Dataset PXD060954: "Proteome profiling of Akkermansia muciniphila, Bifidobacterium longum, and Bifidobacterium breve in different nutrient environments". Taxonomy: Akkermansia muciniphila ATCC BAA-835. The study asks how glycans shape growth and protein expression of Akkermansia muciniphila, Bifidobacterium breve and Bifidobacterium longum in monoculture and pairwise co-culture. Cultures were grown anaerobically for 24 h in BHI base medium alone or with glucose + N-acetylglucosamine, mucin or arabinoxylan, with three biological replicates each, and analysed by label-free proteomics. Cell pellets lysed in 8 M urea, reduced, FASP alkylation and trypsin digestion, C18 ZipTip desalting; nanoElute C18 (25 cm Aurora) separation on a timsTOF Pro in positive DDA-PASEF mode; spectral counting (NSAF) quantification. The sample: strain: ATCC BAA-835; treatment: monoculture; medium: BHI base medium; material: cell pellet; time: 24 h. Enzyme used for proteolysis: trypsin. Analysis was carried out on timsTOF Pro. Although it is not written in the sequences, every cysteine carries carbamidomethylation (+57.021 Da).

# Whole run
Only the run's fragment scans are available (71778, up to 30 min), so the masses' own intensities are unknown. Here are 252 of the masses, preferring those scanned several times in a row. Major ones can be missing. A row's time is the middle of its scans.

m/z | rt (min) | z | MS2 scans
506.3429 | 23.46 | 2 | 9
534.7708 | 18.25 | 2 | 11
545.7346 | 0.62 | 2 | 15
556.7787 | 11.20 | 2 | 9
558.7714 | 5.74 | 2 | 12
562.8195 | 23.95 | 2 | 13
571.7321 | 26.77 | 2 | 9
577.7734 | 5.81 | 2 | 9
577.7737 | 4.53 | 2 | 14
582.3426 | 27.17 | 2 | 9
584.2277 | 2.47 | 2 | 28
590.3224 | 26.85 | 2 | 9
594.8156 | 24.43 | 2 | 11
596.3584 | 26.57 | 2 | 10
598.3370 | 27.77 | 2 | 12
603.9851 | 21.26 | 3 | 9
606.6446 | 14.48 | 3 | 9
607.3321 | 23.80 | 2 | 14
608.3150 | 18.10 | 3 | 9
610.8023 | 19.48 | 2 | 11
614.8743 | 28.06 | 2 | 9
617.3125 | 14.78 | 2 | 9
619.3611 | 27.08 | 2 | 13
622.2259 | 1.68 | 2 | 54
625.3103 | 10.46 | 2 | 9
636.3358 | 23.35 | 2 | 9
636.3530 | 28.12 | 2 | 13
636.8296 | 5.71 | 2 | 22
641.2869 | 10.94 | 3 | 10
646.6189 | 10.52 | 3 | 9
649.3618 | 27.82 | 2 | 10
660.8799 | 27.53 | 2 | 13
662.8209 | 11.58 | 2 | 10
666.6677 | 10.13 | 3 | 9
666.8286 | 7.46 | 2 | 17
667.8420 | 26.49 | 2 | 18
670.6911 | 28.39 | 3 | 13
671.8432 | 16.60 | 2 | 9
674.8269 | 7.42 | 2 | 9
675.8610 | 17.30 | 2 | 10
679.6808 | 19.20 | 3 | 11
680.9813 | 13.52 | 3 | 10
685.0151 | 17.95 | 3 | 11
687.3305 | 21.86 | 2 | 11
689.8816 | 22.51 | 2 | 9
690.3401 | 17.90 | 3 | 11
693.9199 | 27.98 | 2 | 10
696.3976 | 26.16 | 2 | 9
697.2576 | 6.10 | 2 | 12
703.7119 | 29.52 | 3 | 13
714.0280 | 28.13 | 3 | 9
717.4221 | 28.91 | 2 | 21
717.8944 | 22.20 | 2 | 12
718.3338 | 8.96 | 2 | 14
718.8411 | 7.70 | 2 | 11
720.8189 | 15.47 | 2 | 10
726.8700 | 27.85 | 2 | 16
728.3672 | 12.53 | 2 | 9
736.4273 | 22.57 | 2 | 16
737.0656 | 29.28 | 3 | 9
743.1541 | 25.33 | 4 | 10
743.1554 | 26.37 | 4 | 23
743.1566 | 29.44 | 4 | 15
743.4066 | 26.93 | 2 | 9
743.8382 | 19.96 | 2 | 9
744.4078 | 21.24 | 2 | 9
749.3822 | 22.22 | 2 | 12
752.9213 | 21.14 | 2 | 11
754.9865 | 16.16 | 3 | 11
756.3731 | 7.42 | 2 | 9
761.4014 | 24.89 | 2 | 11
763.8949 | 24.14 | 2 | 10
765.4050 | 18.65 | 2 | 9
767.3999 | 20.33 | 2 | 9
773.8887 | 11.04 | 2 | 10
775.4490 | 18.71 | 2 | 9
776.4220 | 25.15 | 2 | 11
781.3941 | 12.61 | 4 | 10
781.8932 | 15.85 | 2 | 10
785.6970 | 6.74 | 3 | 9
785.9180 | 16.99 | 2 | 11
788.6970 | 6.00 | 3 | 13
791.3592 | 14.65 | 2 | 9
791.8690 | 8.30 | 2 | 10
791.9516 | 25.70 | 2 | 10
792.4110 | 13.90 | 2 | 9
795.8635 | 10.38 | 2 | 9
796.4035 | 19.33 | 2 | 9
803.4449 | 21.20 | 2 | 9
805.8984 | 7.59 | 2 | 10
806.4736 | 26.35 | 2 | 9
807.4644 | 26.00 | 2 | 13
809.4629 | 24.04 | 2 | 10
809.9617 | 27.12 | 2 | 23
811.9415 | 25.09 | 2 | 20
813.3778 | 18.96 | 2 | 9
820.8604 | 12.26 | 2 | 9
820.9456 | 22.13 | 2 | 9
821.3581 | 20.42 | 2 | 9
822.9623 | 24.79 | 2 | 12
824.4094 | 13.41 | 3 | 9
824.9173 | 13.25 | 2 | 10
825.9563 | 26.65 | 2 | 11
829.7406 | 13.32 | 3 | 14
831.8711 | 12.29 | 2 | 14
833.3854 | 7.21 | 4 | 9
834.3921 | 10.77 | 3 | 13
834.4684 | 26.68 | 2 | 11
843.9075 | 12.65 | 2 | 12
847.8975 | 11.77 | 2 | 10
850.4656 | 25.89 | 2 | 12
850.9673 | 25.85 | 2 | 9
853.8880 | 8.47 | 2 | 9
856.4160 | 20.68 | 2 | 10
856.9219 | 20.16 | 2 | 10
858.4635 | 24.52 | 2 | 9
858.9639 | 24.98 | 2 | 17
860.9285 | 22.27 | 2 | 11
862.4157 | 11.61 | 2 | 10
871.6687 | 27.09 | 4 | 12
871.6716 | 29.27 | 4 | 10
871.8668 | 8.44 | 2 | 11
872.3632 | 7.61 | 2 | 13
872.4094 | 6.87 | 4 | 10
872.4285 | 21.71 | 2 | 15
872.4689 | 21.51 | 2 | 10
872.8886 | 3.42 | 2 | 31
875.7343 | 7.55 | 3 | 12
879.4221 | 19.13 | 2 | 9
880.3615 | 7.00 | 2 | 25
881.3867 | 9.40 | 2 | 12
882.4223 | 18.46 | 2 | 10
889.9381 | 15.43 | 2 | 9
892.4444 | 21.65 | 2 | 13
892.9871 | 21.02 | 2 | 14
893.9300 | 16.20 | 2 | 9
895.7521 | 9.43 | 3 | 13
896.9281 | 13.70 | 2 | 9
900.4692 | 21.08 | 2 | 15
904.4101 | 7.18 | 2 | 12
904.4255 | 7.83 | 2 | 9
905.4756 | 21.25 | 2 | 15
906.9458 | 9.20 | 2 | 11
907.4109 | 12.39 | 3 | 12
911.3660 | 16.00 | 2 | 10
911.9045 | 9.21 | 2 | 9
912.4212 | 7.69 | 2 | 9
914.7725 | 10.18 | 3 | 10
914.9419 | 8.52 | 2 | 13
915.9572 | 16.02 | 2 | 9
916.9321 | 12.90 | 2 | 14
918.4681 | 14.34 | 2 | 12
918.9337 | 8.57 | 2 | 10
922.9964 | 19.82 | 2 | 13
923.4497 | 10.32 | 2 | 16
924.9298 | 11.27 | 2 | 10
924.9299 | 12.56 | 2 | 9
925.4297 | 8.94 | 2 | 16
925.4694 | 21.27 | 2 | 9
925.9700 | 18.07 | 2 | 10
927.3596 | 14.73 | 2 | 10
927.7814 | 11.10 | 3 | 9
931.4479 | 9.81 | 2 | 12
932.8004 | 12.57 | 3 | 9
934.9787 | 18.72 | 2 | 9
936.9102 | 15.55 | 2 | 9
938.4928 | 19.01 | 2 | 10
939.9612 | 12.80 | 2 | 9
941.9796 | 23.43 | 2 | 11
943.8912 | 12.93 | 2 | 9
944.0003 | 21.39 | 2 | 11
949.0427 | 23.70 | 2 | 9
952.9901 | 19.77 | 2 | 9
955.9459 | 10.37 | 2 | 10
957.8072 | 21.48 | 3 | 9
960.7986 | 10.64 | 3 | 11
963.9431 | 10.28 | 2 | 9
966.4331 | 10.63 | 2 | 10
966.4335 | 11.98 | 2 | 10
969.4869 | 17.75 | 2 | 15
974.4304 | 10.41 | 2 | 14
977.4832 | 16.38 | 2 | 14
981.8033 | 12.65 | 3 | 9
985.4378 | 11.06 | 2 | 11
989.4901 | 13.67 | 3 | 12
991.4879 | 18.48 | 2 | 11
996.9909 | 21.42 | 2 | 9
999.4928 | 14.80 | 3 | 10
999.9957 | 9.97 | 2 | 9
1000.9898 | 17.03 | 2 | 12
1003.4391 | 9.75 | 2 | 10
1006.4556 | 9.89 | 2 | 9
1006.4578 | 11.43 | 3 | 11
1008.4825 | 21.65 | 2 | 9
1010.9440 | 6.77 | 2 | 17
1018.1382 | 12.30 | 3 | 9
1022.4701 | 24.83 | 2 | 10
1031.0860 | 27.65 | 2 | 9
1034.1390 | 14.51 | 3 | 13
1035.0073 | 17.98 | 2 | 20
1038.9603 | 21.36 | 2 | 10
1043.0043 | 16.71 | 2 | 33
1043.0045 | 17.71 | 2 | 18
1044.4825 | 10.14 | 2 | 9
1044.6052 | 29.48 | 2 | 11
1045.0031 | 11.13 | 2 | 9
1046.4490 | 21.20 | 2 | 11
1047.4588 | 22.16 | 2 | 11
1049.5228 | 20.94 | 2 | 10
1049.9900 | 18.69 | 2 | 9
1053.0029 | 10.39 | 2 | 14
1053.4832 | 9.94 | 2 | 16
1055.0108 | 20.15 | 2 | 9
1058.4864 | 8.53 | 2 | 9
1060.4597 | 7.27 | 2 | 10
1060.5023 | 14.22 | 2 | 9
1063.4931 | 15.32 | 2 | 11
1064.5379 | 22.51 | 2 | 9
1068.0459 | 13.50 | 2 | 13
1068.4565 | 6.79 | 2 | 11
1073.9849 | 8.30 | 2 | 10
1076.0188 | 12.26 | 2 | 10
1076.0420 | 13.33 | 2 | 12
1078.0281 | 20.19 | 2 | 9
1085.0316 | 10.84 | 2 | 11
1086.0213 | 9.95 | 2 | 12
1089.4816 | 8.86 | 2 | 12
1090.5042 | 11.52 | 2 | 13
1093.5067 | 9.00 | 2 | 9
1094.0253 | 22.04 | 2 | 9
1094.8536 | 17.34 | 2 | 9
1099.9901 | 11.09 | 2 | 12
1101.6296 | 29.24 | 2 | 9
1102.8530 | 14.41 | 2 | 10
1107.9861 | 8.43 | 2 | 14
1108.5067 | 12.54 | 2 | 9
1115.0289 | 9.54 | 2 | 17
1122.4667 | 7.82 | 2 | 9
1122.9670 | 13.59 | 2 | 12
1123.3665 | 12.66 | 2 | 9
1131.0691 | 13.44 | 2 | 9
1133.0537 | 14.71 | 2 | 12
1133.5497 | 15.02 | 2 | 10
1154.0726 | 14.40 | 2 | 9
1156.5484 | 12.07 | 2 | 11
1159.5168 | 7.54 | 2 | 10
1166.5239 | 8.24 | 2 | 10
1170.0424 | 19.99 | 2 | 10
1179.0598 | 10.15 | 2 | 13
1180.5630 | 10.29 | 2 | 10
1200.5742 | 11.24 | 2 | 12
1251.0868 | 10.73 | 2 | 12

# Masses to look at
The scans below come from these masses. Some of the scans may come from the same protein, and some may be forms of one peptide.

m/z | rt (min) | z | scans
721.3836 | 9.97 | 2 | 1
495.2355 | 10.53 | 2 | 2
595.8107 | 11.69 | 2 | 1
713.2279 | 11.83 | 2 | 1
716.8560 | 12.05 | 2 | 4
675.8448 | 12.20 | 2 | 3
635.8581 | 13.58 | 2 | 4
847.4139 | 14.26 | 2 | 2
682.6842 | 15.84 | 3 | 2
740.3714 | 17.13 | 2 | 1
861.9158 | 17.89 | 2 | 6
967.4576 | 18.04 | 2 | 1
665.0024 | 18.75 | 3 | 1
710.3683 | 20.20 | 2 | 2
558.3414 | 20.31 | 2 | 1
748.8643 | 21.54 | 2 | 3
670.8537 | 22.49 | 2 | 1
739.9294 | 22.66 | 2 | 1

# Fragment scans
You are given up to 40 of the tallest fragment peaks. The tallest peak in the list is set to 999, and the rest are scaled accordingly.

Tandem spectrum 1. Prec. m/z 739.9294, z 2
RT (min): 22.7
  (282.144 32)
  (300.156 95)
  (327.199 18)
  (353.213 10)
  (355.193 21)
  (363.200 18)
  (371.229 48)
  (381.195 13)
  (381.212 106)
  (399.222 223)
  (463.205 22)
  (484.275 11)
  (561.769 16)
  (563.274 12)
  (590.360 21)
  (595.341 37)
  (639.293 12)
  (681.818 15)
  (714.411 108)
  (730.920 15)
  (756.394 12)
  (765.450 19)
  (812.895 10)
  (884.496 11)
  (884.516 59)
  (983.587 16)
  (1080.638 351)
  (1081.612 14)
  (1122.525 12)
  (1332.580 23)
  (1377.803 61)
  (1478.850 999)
Peptide: TPTVPVGLPSELLR
Conf.: 90%
Next best: none
From: RND efflux system, outer membrane lipoprotein, NodT family (Amuc_0105, B2ULQ6)
Annotated peaks: 282.144: b3-H2O | 300.156: b3 | 355.193: internal GLPS | 371.229: a4 | 381.212: b4-H2O | 399.222: b4 | 590.360: y11++ | 595.341: b6 | 714.411: y6 | 730.920: precursor-H2O++ | 765.450: b8 | 884.516: y8 | 983.587: y9 | 1080.638: y10 | 1377.803: y13 | 1478.850: precursor

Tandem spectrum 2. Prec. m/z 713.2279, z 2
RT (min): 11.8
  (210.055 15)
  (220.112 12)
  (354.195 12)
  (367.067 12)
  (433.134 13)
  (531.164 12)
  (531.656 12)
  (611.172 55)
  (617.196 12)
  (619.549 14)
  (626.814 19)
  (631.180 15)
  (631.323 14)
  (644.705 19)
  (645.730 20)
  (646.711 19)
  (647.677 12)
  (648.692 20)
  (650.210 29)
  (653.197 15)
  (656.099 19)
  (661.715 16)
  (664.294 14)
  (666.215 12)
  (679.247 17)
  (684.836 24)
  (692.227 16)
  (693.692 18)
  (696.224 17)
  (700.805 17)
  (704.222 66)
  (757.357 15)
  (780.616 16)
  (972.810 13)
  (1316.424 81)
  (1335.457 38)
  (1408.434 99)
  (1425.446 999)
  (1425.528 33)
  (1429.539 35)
Peptide: not identified

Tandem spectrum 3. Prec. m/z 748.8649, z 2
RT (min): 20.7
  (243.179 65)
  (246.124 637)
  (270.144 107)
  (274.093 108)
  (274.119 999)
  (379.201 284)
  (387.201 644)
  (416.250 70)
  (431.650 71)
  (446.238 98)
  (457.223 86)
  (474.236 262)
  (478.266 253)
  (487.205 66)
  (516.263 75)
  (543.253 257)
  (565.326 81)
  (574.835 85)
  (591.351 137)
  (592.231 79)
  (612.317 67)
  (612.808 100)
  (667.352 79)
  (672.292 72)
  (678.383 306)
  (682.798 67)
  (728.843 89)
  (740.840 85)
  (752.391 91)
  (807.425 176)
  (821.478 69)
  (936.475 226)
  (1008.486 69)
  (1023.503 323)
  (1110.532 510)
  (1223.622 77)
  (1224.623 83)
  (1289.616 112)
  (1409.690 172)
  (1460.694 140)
Peptide: SWLSSEESLVTMK
Conf.: 99%
Next best: none
From: RND efflux system, outer membrane lipoprotein, NodT family (Amuc_0105, B2ULQ6)
Annotated peaks: 246.124: a2 | 274.119: b2 | 379.201: y3 | 387.201: b3 | 446.238: a4 | 474.236: b4 | 478.266: y4 | 543.253: b5-H2O | 591.351: y5 | 612.317: y11++ | 672.292: b6-H2O | 678.383: y6 | 807.425: y7 | 936.475: y8 | 1023.503: y9 | 1110.532: y10 | 1223.622: y11 | 1224.623: y11 isotope | 1409.690: y12

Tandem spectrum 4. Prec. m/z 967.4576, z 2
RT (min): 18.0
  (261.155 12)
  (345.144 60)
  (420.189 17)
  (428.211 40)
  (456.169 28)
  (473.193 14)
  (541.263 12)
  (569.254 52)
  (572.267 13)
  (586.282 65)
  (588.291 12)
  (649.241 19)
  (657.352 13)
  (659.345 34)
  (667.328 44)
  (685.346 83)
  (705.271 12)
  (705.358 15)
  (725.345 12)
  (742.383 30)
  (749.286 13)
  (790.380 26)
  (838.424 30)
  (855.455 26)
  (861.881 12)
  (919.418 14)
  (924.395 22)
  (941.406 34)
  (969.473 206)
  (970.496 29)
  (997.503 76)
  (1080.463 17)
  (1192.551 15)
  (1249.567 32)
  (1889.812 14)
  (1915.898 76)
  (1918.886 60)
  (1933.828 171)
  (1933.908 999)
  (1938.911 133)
Peptide: QSGAEIVGLCEMGGEAAVR
Conf.: 90%
Next best: none
From: Endonuclease/exonuclease/phosphatase (Amuc_1518, B2ULF2)
Annotated peaks: 456.169: b5-NH3 | 473.193: b5 | 569.254: b6-NH3 | 586.282: b6 | 657.352: a7 | 659.345: y7 | 667.328: b7-H2O | 685.346: b7 | 725.345: b8-NH3 | 742.383: b8 | 790.380: y8 | 838.424: b9-NH3 | 855.455: b9 | 919.418: y9 | 1192.551: y11 | 1249.567: y12 | 1933.908: precursor

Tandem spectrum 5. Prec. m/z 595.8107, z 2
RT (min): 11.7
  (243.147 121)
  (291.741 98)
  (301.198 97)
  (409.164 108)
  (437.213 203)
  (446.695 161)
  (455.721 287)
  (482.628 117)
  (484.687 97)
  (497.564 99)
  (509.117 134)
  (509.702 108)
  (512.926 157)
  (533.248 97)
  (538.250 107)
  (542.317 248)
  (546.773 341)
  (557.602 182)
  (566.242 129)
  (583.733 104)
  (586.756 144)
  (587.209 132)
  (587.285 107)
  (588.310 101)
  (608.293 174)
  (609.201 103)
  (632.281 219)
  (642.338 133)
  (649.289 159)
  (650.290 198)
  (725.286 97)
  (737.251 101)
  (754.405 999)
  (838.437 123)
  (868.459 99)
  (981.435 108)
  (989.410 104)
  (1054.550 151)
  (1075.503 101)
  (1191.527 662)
Peptide: HGLEPDGPLAGK
Conf.: 60%
Next best: none
From: RNA helicase (Amuc_0808, B2UQA6), if the peptide is right
Annotated peaks: 437.213: b4 | 649.289: b6 | 754.405: y8

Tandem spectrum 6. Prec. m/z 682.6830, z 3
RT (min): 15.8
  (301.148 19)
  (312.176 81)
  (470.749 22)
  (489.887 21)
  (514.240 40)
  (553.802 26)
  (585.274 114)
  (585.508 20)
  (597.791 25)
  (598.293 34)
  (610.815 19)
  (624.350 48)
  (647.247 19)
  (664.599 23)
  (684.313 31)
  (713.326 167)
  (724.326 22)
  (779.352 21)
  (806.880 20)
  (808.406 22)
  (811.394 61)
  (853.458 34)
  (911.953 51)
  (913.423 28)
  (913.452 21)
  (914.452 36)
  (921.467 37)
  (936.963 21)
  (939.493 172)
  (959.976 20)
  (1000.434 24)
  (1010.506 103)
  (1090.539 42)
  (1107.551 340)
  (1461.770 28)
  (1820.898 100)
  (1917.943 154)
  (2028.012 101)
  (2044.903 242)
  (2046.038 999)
Peptide: KPPMGILDSPPSLQASDHR
Conf.: 99%
Next best: none
From: Endonuclease/exonuclease/phosphatase (Amuc_1518, B2ULF2)
Annotated peaks: 312.176: y2 | 514.240: y4 | 585.274: y5 | 597.791: y11++ | 598.293: y11++ isotope | 610.815: b12++ | 624.350: b6 | 713.326: y6 | 808.406: y7-H2O | 913.452: y8 | 939.493: b9 | 1010.506: y9 | 1090.539: y10-NH3 | 1107.551: y10 | 1461.770: b14 | 1820.898: y17 | 1917.943: y18 | 2046.038: precursor

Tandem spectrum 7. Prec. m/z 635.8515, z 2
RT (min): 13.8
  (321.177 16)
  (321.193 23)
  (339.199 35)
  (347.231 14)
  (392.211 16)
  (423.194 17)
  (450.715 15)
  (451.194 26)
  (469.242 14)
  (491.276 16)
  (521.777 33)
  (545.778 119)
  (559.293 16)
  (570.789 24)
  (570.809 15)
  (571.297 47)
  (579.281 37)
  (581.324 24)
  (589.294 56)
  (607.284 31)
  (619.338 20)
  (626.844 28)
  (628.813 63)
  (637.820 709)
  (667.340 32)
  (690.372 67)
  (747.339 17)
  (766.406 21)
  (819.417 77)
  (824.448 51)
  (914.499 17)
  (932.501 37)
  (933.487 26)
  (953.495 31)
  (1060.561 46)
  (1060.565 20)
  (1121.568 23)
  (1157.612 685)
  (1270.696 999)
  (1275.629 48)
Peptide: IPQLEAQVASSK
Conf.: 99%
Next best: none
From: RND efflux system, outer membrane lipoprotein, NodT family (Amuc_0105, B2ULQ6)
Annotated peaks: 321.177: y3 | 321.193: b3-H2O | 339.199: b3 | 392.211: y4 | 491.276: y5 | 521.777: y10-H2O++ | 570.789: y11-NH3++ | 581.324: b5 | 619.338: y6 | 626.844: precursor-H2O++ | 667.340: internal PQLEAQ | 690.372: y7 | 819.417: y8 | 914.499: y9-H2O | 932.501: y9 | 933.487: b9-NH3 | 1060.565: y10 | 1157.612: y11 | 1270.696: precursor

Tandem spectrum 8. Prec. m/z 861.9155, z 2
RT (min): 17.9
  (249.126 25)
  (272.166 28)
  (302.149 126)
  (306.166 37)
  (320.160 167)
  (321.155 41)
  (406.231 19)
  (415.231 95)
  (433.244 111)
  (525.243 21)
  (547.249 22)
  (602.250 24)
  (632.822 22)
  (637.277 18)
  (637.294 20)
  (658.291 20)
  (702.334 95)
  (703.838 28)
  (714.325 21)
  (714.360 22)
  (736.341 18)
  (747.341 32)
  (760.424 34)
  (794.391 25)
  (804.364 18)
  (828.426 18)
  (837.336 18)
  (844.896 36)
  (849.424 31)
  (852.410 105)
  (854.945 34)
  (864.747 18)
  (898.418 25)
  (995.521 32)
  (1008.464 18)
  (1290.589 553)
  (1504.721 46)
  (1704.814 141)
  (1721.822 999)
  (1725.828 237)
Peptide: none found

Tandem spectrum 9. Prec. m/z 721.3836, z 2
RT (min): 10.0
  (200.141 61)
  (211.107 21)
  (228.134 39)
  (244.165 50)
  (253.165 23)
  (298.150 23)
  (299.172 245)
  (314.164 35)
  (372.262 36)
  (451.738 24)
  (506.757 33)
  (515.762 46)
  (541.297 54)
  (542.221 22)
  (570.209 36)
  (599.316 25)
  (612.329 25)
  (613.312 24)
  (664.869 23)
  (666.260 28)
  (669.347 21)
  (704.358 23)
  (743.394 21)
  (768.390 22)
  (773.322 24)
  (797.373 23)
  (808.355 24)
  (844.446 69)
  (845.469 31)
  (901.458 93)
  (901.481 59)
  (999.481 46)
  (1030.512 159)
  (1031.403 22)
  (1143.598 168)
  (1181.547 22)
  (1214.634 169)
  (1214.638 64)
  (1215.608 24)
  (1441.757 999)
Peptide: NIAIEGTNDAAKPK
Conf.: 75%
Next best: none
Annotated peaks: 200.141: a2 | 211.107: b2-NH3 | 228.134: b2 | 244.165: y2 | 299.172: b3 | 372.262: y3 | 506.757: y10-H2O++ | 515.762: y10++ | 541.297: b5 | 599.316: y12-NH3++ | 612.329: y6-NH3 | 743.394: y7 | 844.446: y8 | 901.481: y9 | 999.481: b10 | 1030.512: y10 | 1143.598: y11 | 1214.638: y12 | 1441.757: precursor

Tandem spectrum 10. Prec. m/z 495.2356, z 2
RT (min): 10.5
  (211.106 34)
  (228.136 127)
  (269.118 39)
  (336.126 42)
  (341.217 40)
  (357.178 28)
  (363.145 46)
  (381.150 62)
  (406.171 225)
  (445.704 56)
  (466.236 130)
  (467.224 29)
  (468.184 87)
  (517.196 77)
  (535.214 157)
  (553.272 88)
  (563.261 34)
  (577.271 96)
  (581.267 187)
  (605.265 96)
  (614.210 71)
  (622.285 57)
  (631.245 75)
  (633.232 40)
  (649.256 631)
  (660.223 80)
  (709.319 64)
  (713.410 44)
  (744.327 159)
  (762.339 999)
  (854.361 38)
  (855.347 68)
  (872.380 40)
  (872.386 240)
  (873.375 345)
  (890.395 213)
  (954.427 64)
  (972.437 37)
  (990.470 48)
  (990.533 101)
Peptide: VQLNEHSY
Conf.: 99%
Next best: none
From: Cytochrome d ubiquinol oxidase, subunit II (Amuc_1694, B2UM68)
Annotated peaks: 211.106: b2-NH3 | 228.136: b2 | 269.118: y2 | 341.217: b3 | 357.178: internal LNE | 381.150: internal NEH | 406.171: y3 | 445.704: y7++ | 468.184: internal NEHS | 517.196: y4-H2O | 535.214: y4 | 631.245: y5-H2O | 649.256: y5 | 744.327: y6-H2O | 762.339: y6 | 872.386: y7-H2O | 873.375: y7-NH3 | 890.395: y7

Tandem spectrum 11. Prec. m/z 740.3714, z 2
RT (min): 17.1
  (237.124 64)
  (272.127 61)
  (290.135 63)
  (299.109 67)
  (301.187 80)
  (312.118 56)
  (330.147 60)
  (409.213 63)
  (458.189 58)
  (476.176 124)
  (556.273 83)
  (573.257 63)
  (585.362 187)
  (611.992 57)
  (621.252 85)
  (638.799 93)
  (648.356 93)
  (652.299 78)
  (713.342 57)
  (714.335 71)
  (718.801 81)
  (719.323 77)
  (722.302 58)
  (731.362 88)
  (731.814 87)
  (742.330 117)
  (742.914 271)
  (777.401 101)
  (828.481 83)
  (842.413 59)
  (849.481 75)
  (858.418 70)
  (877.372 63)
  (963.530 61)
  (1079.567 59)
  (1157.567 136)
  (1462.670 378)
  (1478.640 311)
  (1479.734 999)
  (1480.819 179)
Peptide: no peptide assigned

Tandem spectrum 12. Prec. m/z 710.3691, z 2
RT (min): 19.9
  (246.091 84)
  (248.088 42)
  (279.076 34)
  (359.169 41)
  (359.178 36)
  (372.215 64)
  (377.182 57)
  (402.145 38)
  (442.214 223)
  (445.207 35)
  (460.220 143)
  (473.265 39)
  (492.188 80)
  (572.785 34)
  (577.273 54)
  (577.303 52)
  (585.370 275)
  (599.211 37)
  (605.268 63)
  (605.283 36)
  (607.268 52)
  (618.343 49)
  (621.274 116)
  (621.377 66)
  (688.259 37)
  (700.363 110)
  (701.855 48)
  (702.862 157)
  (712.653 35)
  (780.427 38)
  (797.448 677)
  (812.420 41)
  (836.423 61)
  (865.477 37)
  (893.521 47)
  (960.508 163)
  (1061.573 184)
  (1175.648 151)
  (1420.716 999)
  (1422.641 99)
Peptide: MNITYPDLPISR
Conf.: 90%
Next best: none
From: RNA helicase (Amuc_0808, B2UQA6)
Annotated peaks: 246.091: b2 | 359.178: b3 | 442.214: b4-H2O | 460.220: b4 | 585.370: y5 | 605.268: b5-H2O | 701.855: precursor-NH3++ | 780.427: y7-NH3 | 797.448: y7 | 960.508: y8 | 1061.573: y9

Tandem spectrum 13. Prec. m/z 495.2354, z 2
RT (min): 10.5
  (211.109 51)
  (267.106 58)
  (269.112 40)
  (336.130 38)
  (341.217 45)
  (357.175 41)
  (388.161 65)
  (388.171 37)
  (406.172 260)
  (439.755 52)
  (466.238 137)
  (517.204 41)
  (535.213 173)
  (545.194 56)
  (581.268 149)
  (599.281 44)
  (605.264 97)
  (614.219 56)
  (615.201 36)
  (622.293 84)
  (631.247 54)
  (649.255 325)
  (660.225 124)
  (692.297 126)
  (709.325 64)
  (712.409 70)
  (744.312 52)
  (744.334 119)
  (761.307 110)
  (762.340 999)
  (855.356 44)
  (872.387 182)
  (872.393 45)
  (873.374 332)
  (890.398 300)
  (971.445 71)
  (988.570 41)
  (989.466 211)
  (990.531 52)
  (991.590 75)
The same precursor as scan 10 and at about the same time. Recurring here: scan 10's b3, y2, y3, y4, y5, y6 and y7.
Peptide: VQLNEHSY
Conf.: 99%
Next best: none
From: Cytochrome d ubiquinol oxidase, subunit II (Amuc_1694, B2UM68)
Annotated peaks: 211.109: b2-NH3 | 267.106: internal EH | 269.112: y2 | 341.217: b3 | 357.175: internal LNE | 388.161: y3-H2O | 406.172: y3 | 517.204: y4-H2O | 535.213: y4 | 631.247: y5-H2O | 649.255: y5 | 744.334: y6-H2O | 762.340: y6 | 872.387: y7-H2O | 873.374: y7-NH3 | 890.398: y7 | 989.466: precursor

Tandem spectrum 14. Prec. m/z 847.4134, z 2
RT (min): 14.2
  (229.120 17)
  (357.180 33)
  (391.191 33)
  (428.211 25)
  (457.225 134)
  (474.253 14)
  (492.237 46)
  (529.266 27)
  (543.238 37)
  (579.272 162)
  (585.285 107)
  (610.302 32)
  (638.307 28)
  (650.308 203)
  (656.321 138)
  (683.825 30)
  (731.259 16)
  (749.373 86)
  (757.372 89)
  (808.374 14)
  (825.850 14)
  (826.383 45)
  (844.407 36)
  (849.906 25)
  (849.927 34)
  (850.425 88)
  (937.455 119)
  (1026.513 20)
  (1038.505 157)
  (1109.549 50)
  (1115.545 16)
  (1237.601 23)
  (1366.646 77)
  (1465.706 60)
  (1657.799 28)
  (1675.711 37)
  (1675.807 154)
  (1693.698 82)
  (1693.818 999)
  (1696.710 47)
Peptide: LDVEQATSTVASTESR
Conf.: 99%
Next best: none
From: RND efflux system, outer membrane lipoprotein, NodT family (Amuc_0105, B2ULQ6)
Annotated peaks: 229.120: b2 | 391.191: y3 | 428.211: internal VEQA | 457.225: b4 | 492.237: y4 | 579.272: y5 | 585.285: b5 | 610.302: y12-H2O++ | 638.307: b6-H2O | 650.308: y6 | 656.321: b6 | 683.825: y13++ | 749.373: y7 | 757.372: b7 | 826.383: b8-H2O | 844.407: b8 | 850.425: y8 | 937.455: y9 | 1026.513: b10-H2O | 1038.505: y10 | 1109.549: y11 | 1115.545: b11 | 1237.601: y12 | 1366.646: y13 | 1465.706: y14 | 1693.818: precursor

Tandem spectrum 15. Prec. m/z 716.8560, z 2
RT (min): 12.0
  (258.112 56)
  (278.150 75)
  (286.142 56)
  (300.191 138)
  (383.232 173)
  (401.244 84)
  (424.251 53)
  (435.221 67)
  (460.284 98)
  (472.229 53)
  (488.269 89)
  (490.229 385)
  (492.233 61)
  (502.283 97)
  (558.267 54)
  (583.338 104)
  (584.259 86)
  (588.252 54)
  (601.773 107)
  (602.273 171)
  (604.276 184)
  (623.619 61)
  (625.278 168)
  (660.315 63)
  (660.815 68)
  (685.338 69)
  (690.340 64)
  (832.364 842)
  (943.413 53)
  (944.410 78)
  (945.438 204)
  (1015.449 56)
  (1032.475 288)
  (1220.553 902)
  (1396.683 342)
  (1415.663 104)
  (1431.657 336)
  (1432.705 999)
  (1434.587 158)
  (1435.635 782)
Peptide: LVSTSLNNNPDMK
Conf.: 99%
Next best: none
From: RND efflux system, outer membrane lipoprotein, NodT family (Amuc_0105, B2ULQ6)
Annotated peaks: 278.150: y2 | 300.191: b3 | 383.232: b4-H2O | 401.244: b4 | 472.229: y4-H2O | 488.269: b5 | 490.229: y4 | 558.267: y10-H2O++ | 583.338: b6-H2O | 601.773: y11-H2O++ | 602.273: y11-NH3++ | 604.276: y5 | 660.315: y12++ | 660.815: y12++ isotope | 832.364: y7 | 945.438: y8 | 1015.449: y9-NH3 | 1032.475: y9 | 1220.553: y11 | 1432.705: precursor

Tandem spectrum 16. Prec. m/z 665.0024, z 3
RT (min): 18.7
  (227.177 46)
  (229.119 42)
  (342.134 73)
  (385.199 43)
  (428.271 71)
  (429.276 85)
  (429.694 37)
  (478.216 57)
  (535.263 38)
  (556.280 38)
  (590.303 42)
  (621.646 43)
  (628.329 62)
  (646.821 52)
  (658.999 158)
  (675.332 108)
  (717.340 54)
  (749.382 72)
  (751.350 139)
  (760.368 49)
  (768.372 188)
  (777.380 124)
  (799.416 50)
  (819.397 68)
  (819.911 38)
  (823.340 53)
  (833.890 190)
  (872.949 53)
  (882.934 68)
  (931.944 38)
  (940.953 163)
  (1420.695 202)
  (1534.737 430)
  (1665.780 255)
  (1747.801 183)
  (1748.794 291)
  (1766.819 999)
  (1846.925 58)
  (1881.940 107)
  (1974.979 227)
Peptide: LLTMNAGNYFVPEDPRR
Conf.: 99%
Next best: none
From: Endonuclease/exonuclease/phosphatase (Amuc_1518, B2ULF2)
Annotated peaks: 227.177: b2 | 385.199: y6++ | 428.271: y3 | 556.280: b5-NH3 | 646.821: y10++ | 658.999: precursor-H2O+++ | 675.332: y11++ | 931.944: y16-NH3++ | 1420.695: y12 | 1534.737: y13 | 1665.780: y14 | 1766.819: y15

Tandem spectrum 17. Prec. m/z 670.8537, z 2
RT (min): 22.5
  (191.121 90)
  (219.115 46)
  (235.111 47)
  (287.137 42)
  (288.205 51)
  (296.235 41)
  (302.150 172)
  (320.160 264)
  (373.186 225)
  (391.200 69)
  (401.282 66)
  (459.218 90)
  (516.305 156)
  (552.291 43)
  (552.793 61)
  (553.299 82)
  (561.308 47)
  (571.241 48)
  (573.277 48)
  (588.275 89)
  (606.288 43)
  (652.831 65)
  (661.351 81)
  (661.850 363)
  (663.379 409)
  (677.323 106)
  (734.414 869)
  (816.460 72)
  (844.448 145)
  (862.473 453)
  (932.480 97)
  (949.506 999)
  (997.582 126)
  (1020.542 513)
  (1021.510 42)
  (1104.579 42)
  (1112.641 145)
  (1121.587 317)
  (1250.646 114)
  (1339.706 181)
Peptide: not identified
Part of the spectrum fits: AFTASQAFDLLR, charge 2, m/z 670.35; its peaks: 288.205: y2 | 320.160: b3 | 391.200: b4 | 606.288: b6 | 663.379: y5 | 677.323: b7 | 862.473: y7 | 949.506: y8 | 1020.542: y9

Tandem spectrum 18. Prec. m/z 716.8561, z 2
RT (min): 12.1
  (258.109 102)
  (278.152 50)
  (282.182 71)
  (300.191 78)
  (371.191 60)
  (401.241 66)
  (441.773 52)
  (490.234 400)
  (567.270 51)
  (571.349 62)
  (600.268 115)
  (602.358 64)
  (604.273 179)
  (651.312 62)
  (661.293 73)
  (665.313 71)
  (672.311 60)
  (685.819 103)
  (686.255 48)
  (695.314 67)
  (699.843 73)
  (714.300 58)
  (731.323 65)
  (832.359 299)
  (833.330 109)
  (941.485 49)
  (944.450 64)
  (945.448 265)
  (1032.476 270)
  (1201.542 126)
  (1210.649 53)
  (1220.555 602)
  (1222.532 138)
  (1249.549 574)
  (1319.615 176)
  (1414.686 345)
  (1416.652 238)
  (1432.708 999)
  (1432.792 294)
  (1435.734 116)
Same precursor as scan 15 and at about the same time. Recurring here: that scan's b4, y2, y4, y5, y7, y8, y9 and y11.
Peptide: LVSTSLNNNPDMK
Conf.: 99%
Next best: none
From: RND efflux system, outer membrane lipoprotein, NodT family (Amuc_0105, B2ULQ6)
Annotated peaks: 278.152: y2 | 282.182: b3-H2O | 300.191: b3 | 401.241: b4 | 490.234: y4 | 567.270: y10++ | 604.273: y5 | 651.312: y12-H2O++ | 832.359: y7 | 945.448: y8 | 1032.476: y9 | 1220.555: y11 | 1319.615: y12 | 1432.708: precursor

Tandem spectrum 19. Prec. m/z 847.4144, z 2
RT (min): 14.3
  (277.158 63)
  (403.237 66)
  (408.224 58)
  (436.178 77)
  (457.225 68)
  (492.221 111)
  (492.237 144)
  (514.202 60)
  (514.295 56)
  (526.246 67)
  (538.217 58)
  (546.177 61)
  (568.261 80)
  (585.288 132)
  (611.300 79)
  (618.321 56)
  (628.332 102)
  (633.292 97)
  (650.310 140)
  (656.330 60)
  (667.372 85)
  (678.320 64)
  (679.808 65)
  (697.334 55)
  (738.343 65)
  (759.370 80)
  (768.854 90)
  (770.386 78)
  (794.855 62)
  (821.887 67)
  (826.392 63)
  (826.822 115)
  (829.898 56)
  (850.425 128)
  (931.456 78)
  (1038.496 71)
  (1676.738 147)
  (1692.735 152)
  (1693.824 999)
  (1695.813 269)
Same precursor as scan 14 and at about the same time. The peaks in common include scan 14's b4, b5, b6, y4, y6, y8 and y10.
Peptide: LDVEQATSTVASTESR
Conf.: 90%
Next best: none
From: RND efflux system, outer membrane lipoprotein, NodT family (Amuc_0105, B2ULQ6)
Annotated peaks: 457.225: b4 | 492.237: y4 | 568.261: b5-NH3 | 585.288: b5 | 628.332: a6 | 633.292: y6-NH3 | 650.310: y6 | 656.330: b6 | 826.392: b8-H2O | 850.425: y8 | 1038.496: y10 | 1693.824: precursor

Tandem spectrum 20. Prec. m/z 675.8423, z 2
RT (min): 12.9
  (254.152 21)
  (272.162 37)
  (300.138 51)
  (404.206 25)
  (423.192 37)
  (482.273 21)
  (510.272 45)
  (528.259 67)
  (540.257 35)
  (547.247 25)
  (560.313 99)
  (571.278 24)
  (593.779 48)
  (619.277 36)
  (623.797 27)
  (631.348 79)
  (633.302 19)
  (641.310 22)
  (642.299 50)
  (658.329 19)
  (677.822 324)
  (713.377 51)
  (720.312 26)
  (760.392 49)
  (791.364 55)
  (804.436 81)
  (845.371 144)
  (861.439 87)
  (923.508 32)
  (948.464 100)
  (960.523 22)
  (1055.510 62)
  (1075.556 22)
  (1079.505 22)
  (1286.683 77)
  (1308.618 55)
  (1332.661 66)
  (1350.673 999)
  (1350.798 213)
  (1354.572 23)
Peptide: ASLMSTEASAGAVR
Conf.: 90%
Next best: none
From: RND efflux system, outer membrane lipoprotein, NodT family (Amuc_0105, B2ULQ6)
Annotated peaks: 254.152: b3-H2O | 272.162: b3 | 540.257: y11++ | 560.313: y6 | 631.348: y7 | 720.312: b7 | 760.392: y8 | 791.364: b8 | 861.439: y9 | 948.464: y10 | 1079.505: y11

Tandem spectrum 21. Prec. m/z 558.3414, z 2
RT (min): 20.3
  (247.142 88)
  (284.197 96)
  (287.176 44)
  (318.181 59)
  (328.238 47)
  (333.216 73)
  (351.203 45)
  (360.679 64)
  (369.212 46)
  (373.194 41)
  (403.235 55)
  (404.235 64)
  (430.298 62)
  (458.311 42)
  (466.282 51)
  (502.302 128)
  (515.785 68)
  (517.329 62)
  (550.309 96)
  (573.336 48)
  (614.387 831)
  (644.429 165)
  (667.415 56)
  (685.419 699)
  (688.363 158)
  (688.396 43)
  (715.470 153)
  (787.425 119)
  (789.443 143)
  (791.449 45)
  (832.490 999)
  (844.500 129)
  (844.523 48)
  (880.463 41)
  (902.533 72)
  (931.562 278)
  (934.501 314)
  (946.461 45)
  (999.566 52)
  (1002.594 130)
Peptide: LAVFAPAISVK
Conf.: 99%
Next best: none
From: RNA helicase (Amuc_0808, B2UQA6)
Annotated peaks: 247.142: internal VF | 284.197: b3 | 318.181: internal AVF | 333.216: y3 | 369.212: internal PAIS | 466.282: y9++ | 502.302: b5 | 517.329: y5 | 614.387: y6 | 667.415: y7-H2O | 685.419: y7 | 832.490: y8 | 931.562: y9 | 1002.594: y10

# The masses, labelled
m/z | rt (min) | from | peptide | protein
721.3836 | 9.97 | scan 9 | NIAIEGTNDAAKPK (uncertain) | -
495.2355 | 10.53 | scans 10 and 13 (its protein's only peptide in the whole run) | VQLNEHSY | Cytochrome d ubiquinol oxidase, subunit II (B2UM68) (rests on one peptide)
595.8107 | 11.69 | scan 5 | HGLEPDGPLAGK (uncertain) | RNA helicase (B2UQA6), if the peptide is right
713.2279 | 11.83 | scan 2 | unlabelled | -
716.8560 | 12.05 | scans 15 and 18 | LVSTSLNNNPDMK | RND efflux system, outer membrane lipoprotein, NodT family (B2ULQ6)
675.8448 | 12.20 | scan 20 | ASLMSTEASAGAVR | RND efflux system, outer membrane lipoprotein, NodT family (B2ULQ6)
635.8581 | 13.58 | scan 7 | IPQLEAQVASSK | RND efflux system, outer membrane lipoprotein, NodT family (B2ULQ6)
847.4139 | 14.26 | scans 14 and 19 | LDVEQATSTVASTESR | RND efflux system, outer membrane lipoprotein, NodT family (B2ULQ6)
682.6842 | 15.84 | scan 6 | KPPMGILDSPPSLQASDHR | Endonuclease/exonuclease/phosphatase (B2ULF2)
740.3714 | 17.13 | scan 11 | unlabelled | -
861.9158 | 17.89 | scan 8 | unlabelled | -
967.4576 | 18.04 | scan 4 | QSGAEIVGLCEMGGEAAVR | Endonuclease/exonuclease/phosphatase (B2ULF2)
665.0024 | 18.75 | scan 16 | LLTMNAGNYFVPEDPRR | Endonuclease/exonuclease/phosphatase (B2ULF2)
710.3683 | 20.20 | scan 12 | MNITYPDLPISR | RNA helicase (B2UQA6)
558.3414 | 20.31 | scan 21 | LAVFAPAISVK | RNA helicase (B2UQA6)
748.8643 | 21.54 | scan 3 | SWLSSEESLVTMK | RND efflux system, outer membrane lipoprotein, NodT family (B2ULQ6)
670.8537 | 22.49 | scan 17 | unlabelled | -
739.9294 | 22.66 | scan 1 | TPTVPVGLPSELLR | RND efflux system, outer membrane lipoprotein, NodT family (B2ULQ6)

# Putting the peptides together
- Scans 1, 3, 7, 14, 15, 18, 19 and 20: 6 peptides of RND efflux system, outer membrane lipoprotein, NodT family (Amuc_0105, B2ULQ6). These scans cover residues 64-76, 147-160, 210-237, 264-277 and 427-439 of its 457 residues.
- Scans 4, 6 and 16: 3 peptides of Endonuclease/exonuclease/phosphatase (Amuc_1518, B2ULF2). These scans cover residues 67-83, 105-123 and 311-329 of its 336 residues.
- Scans 12 and 21: 2 peptides of RNA helicase (Amuc_0808, B2UQA6). These scans cover residues 1-12 and 1203-1213 of its 1231 residues. Scan 5 may belong here too.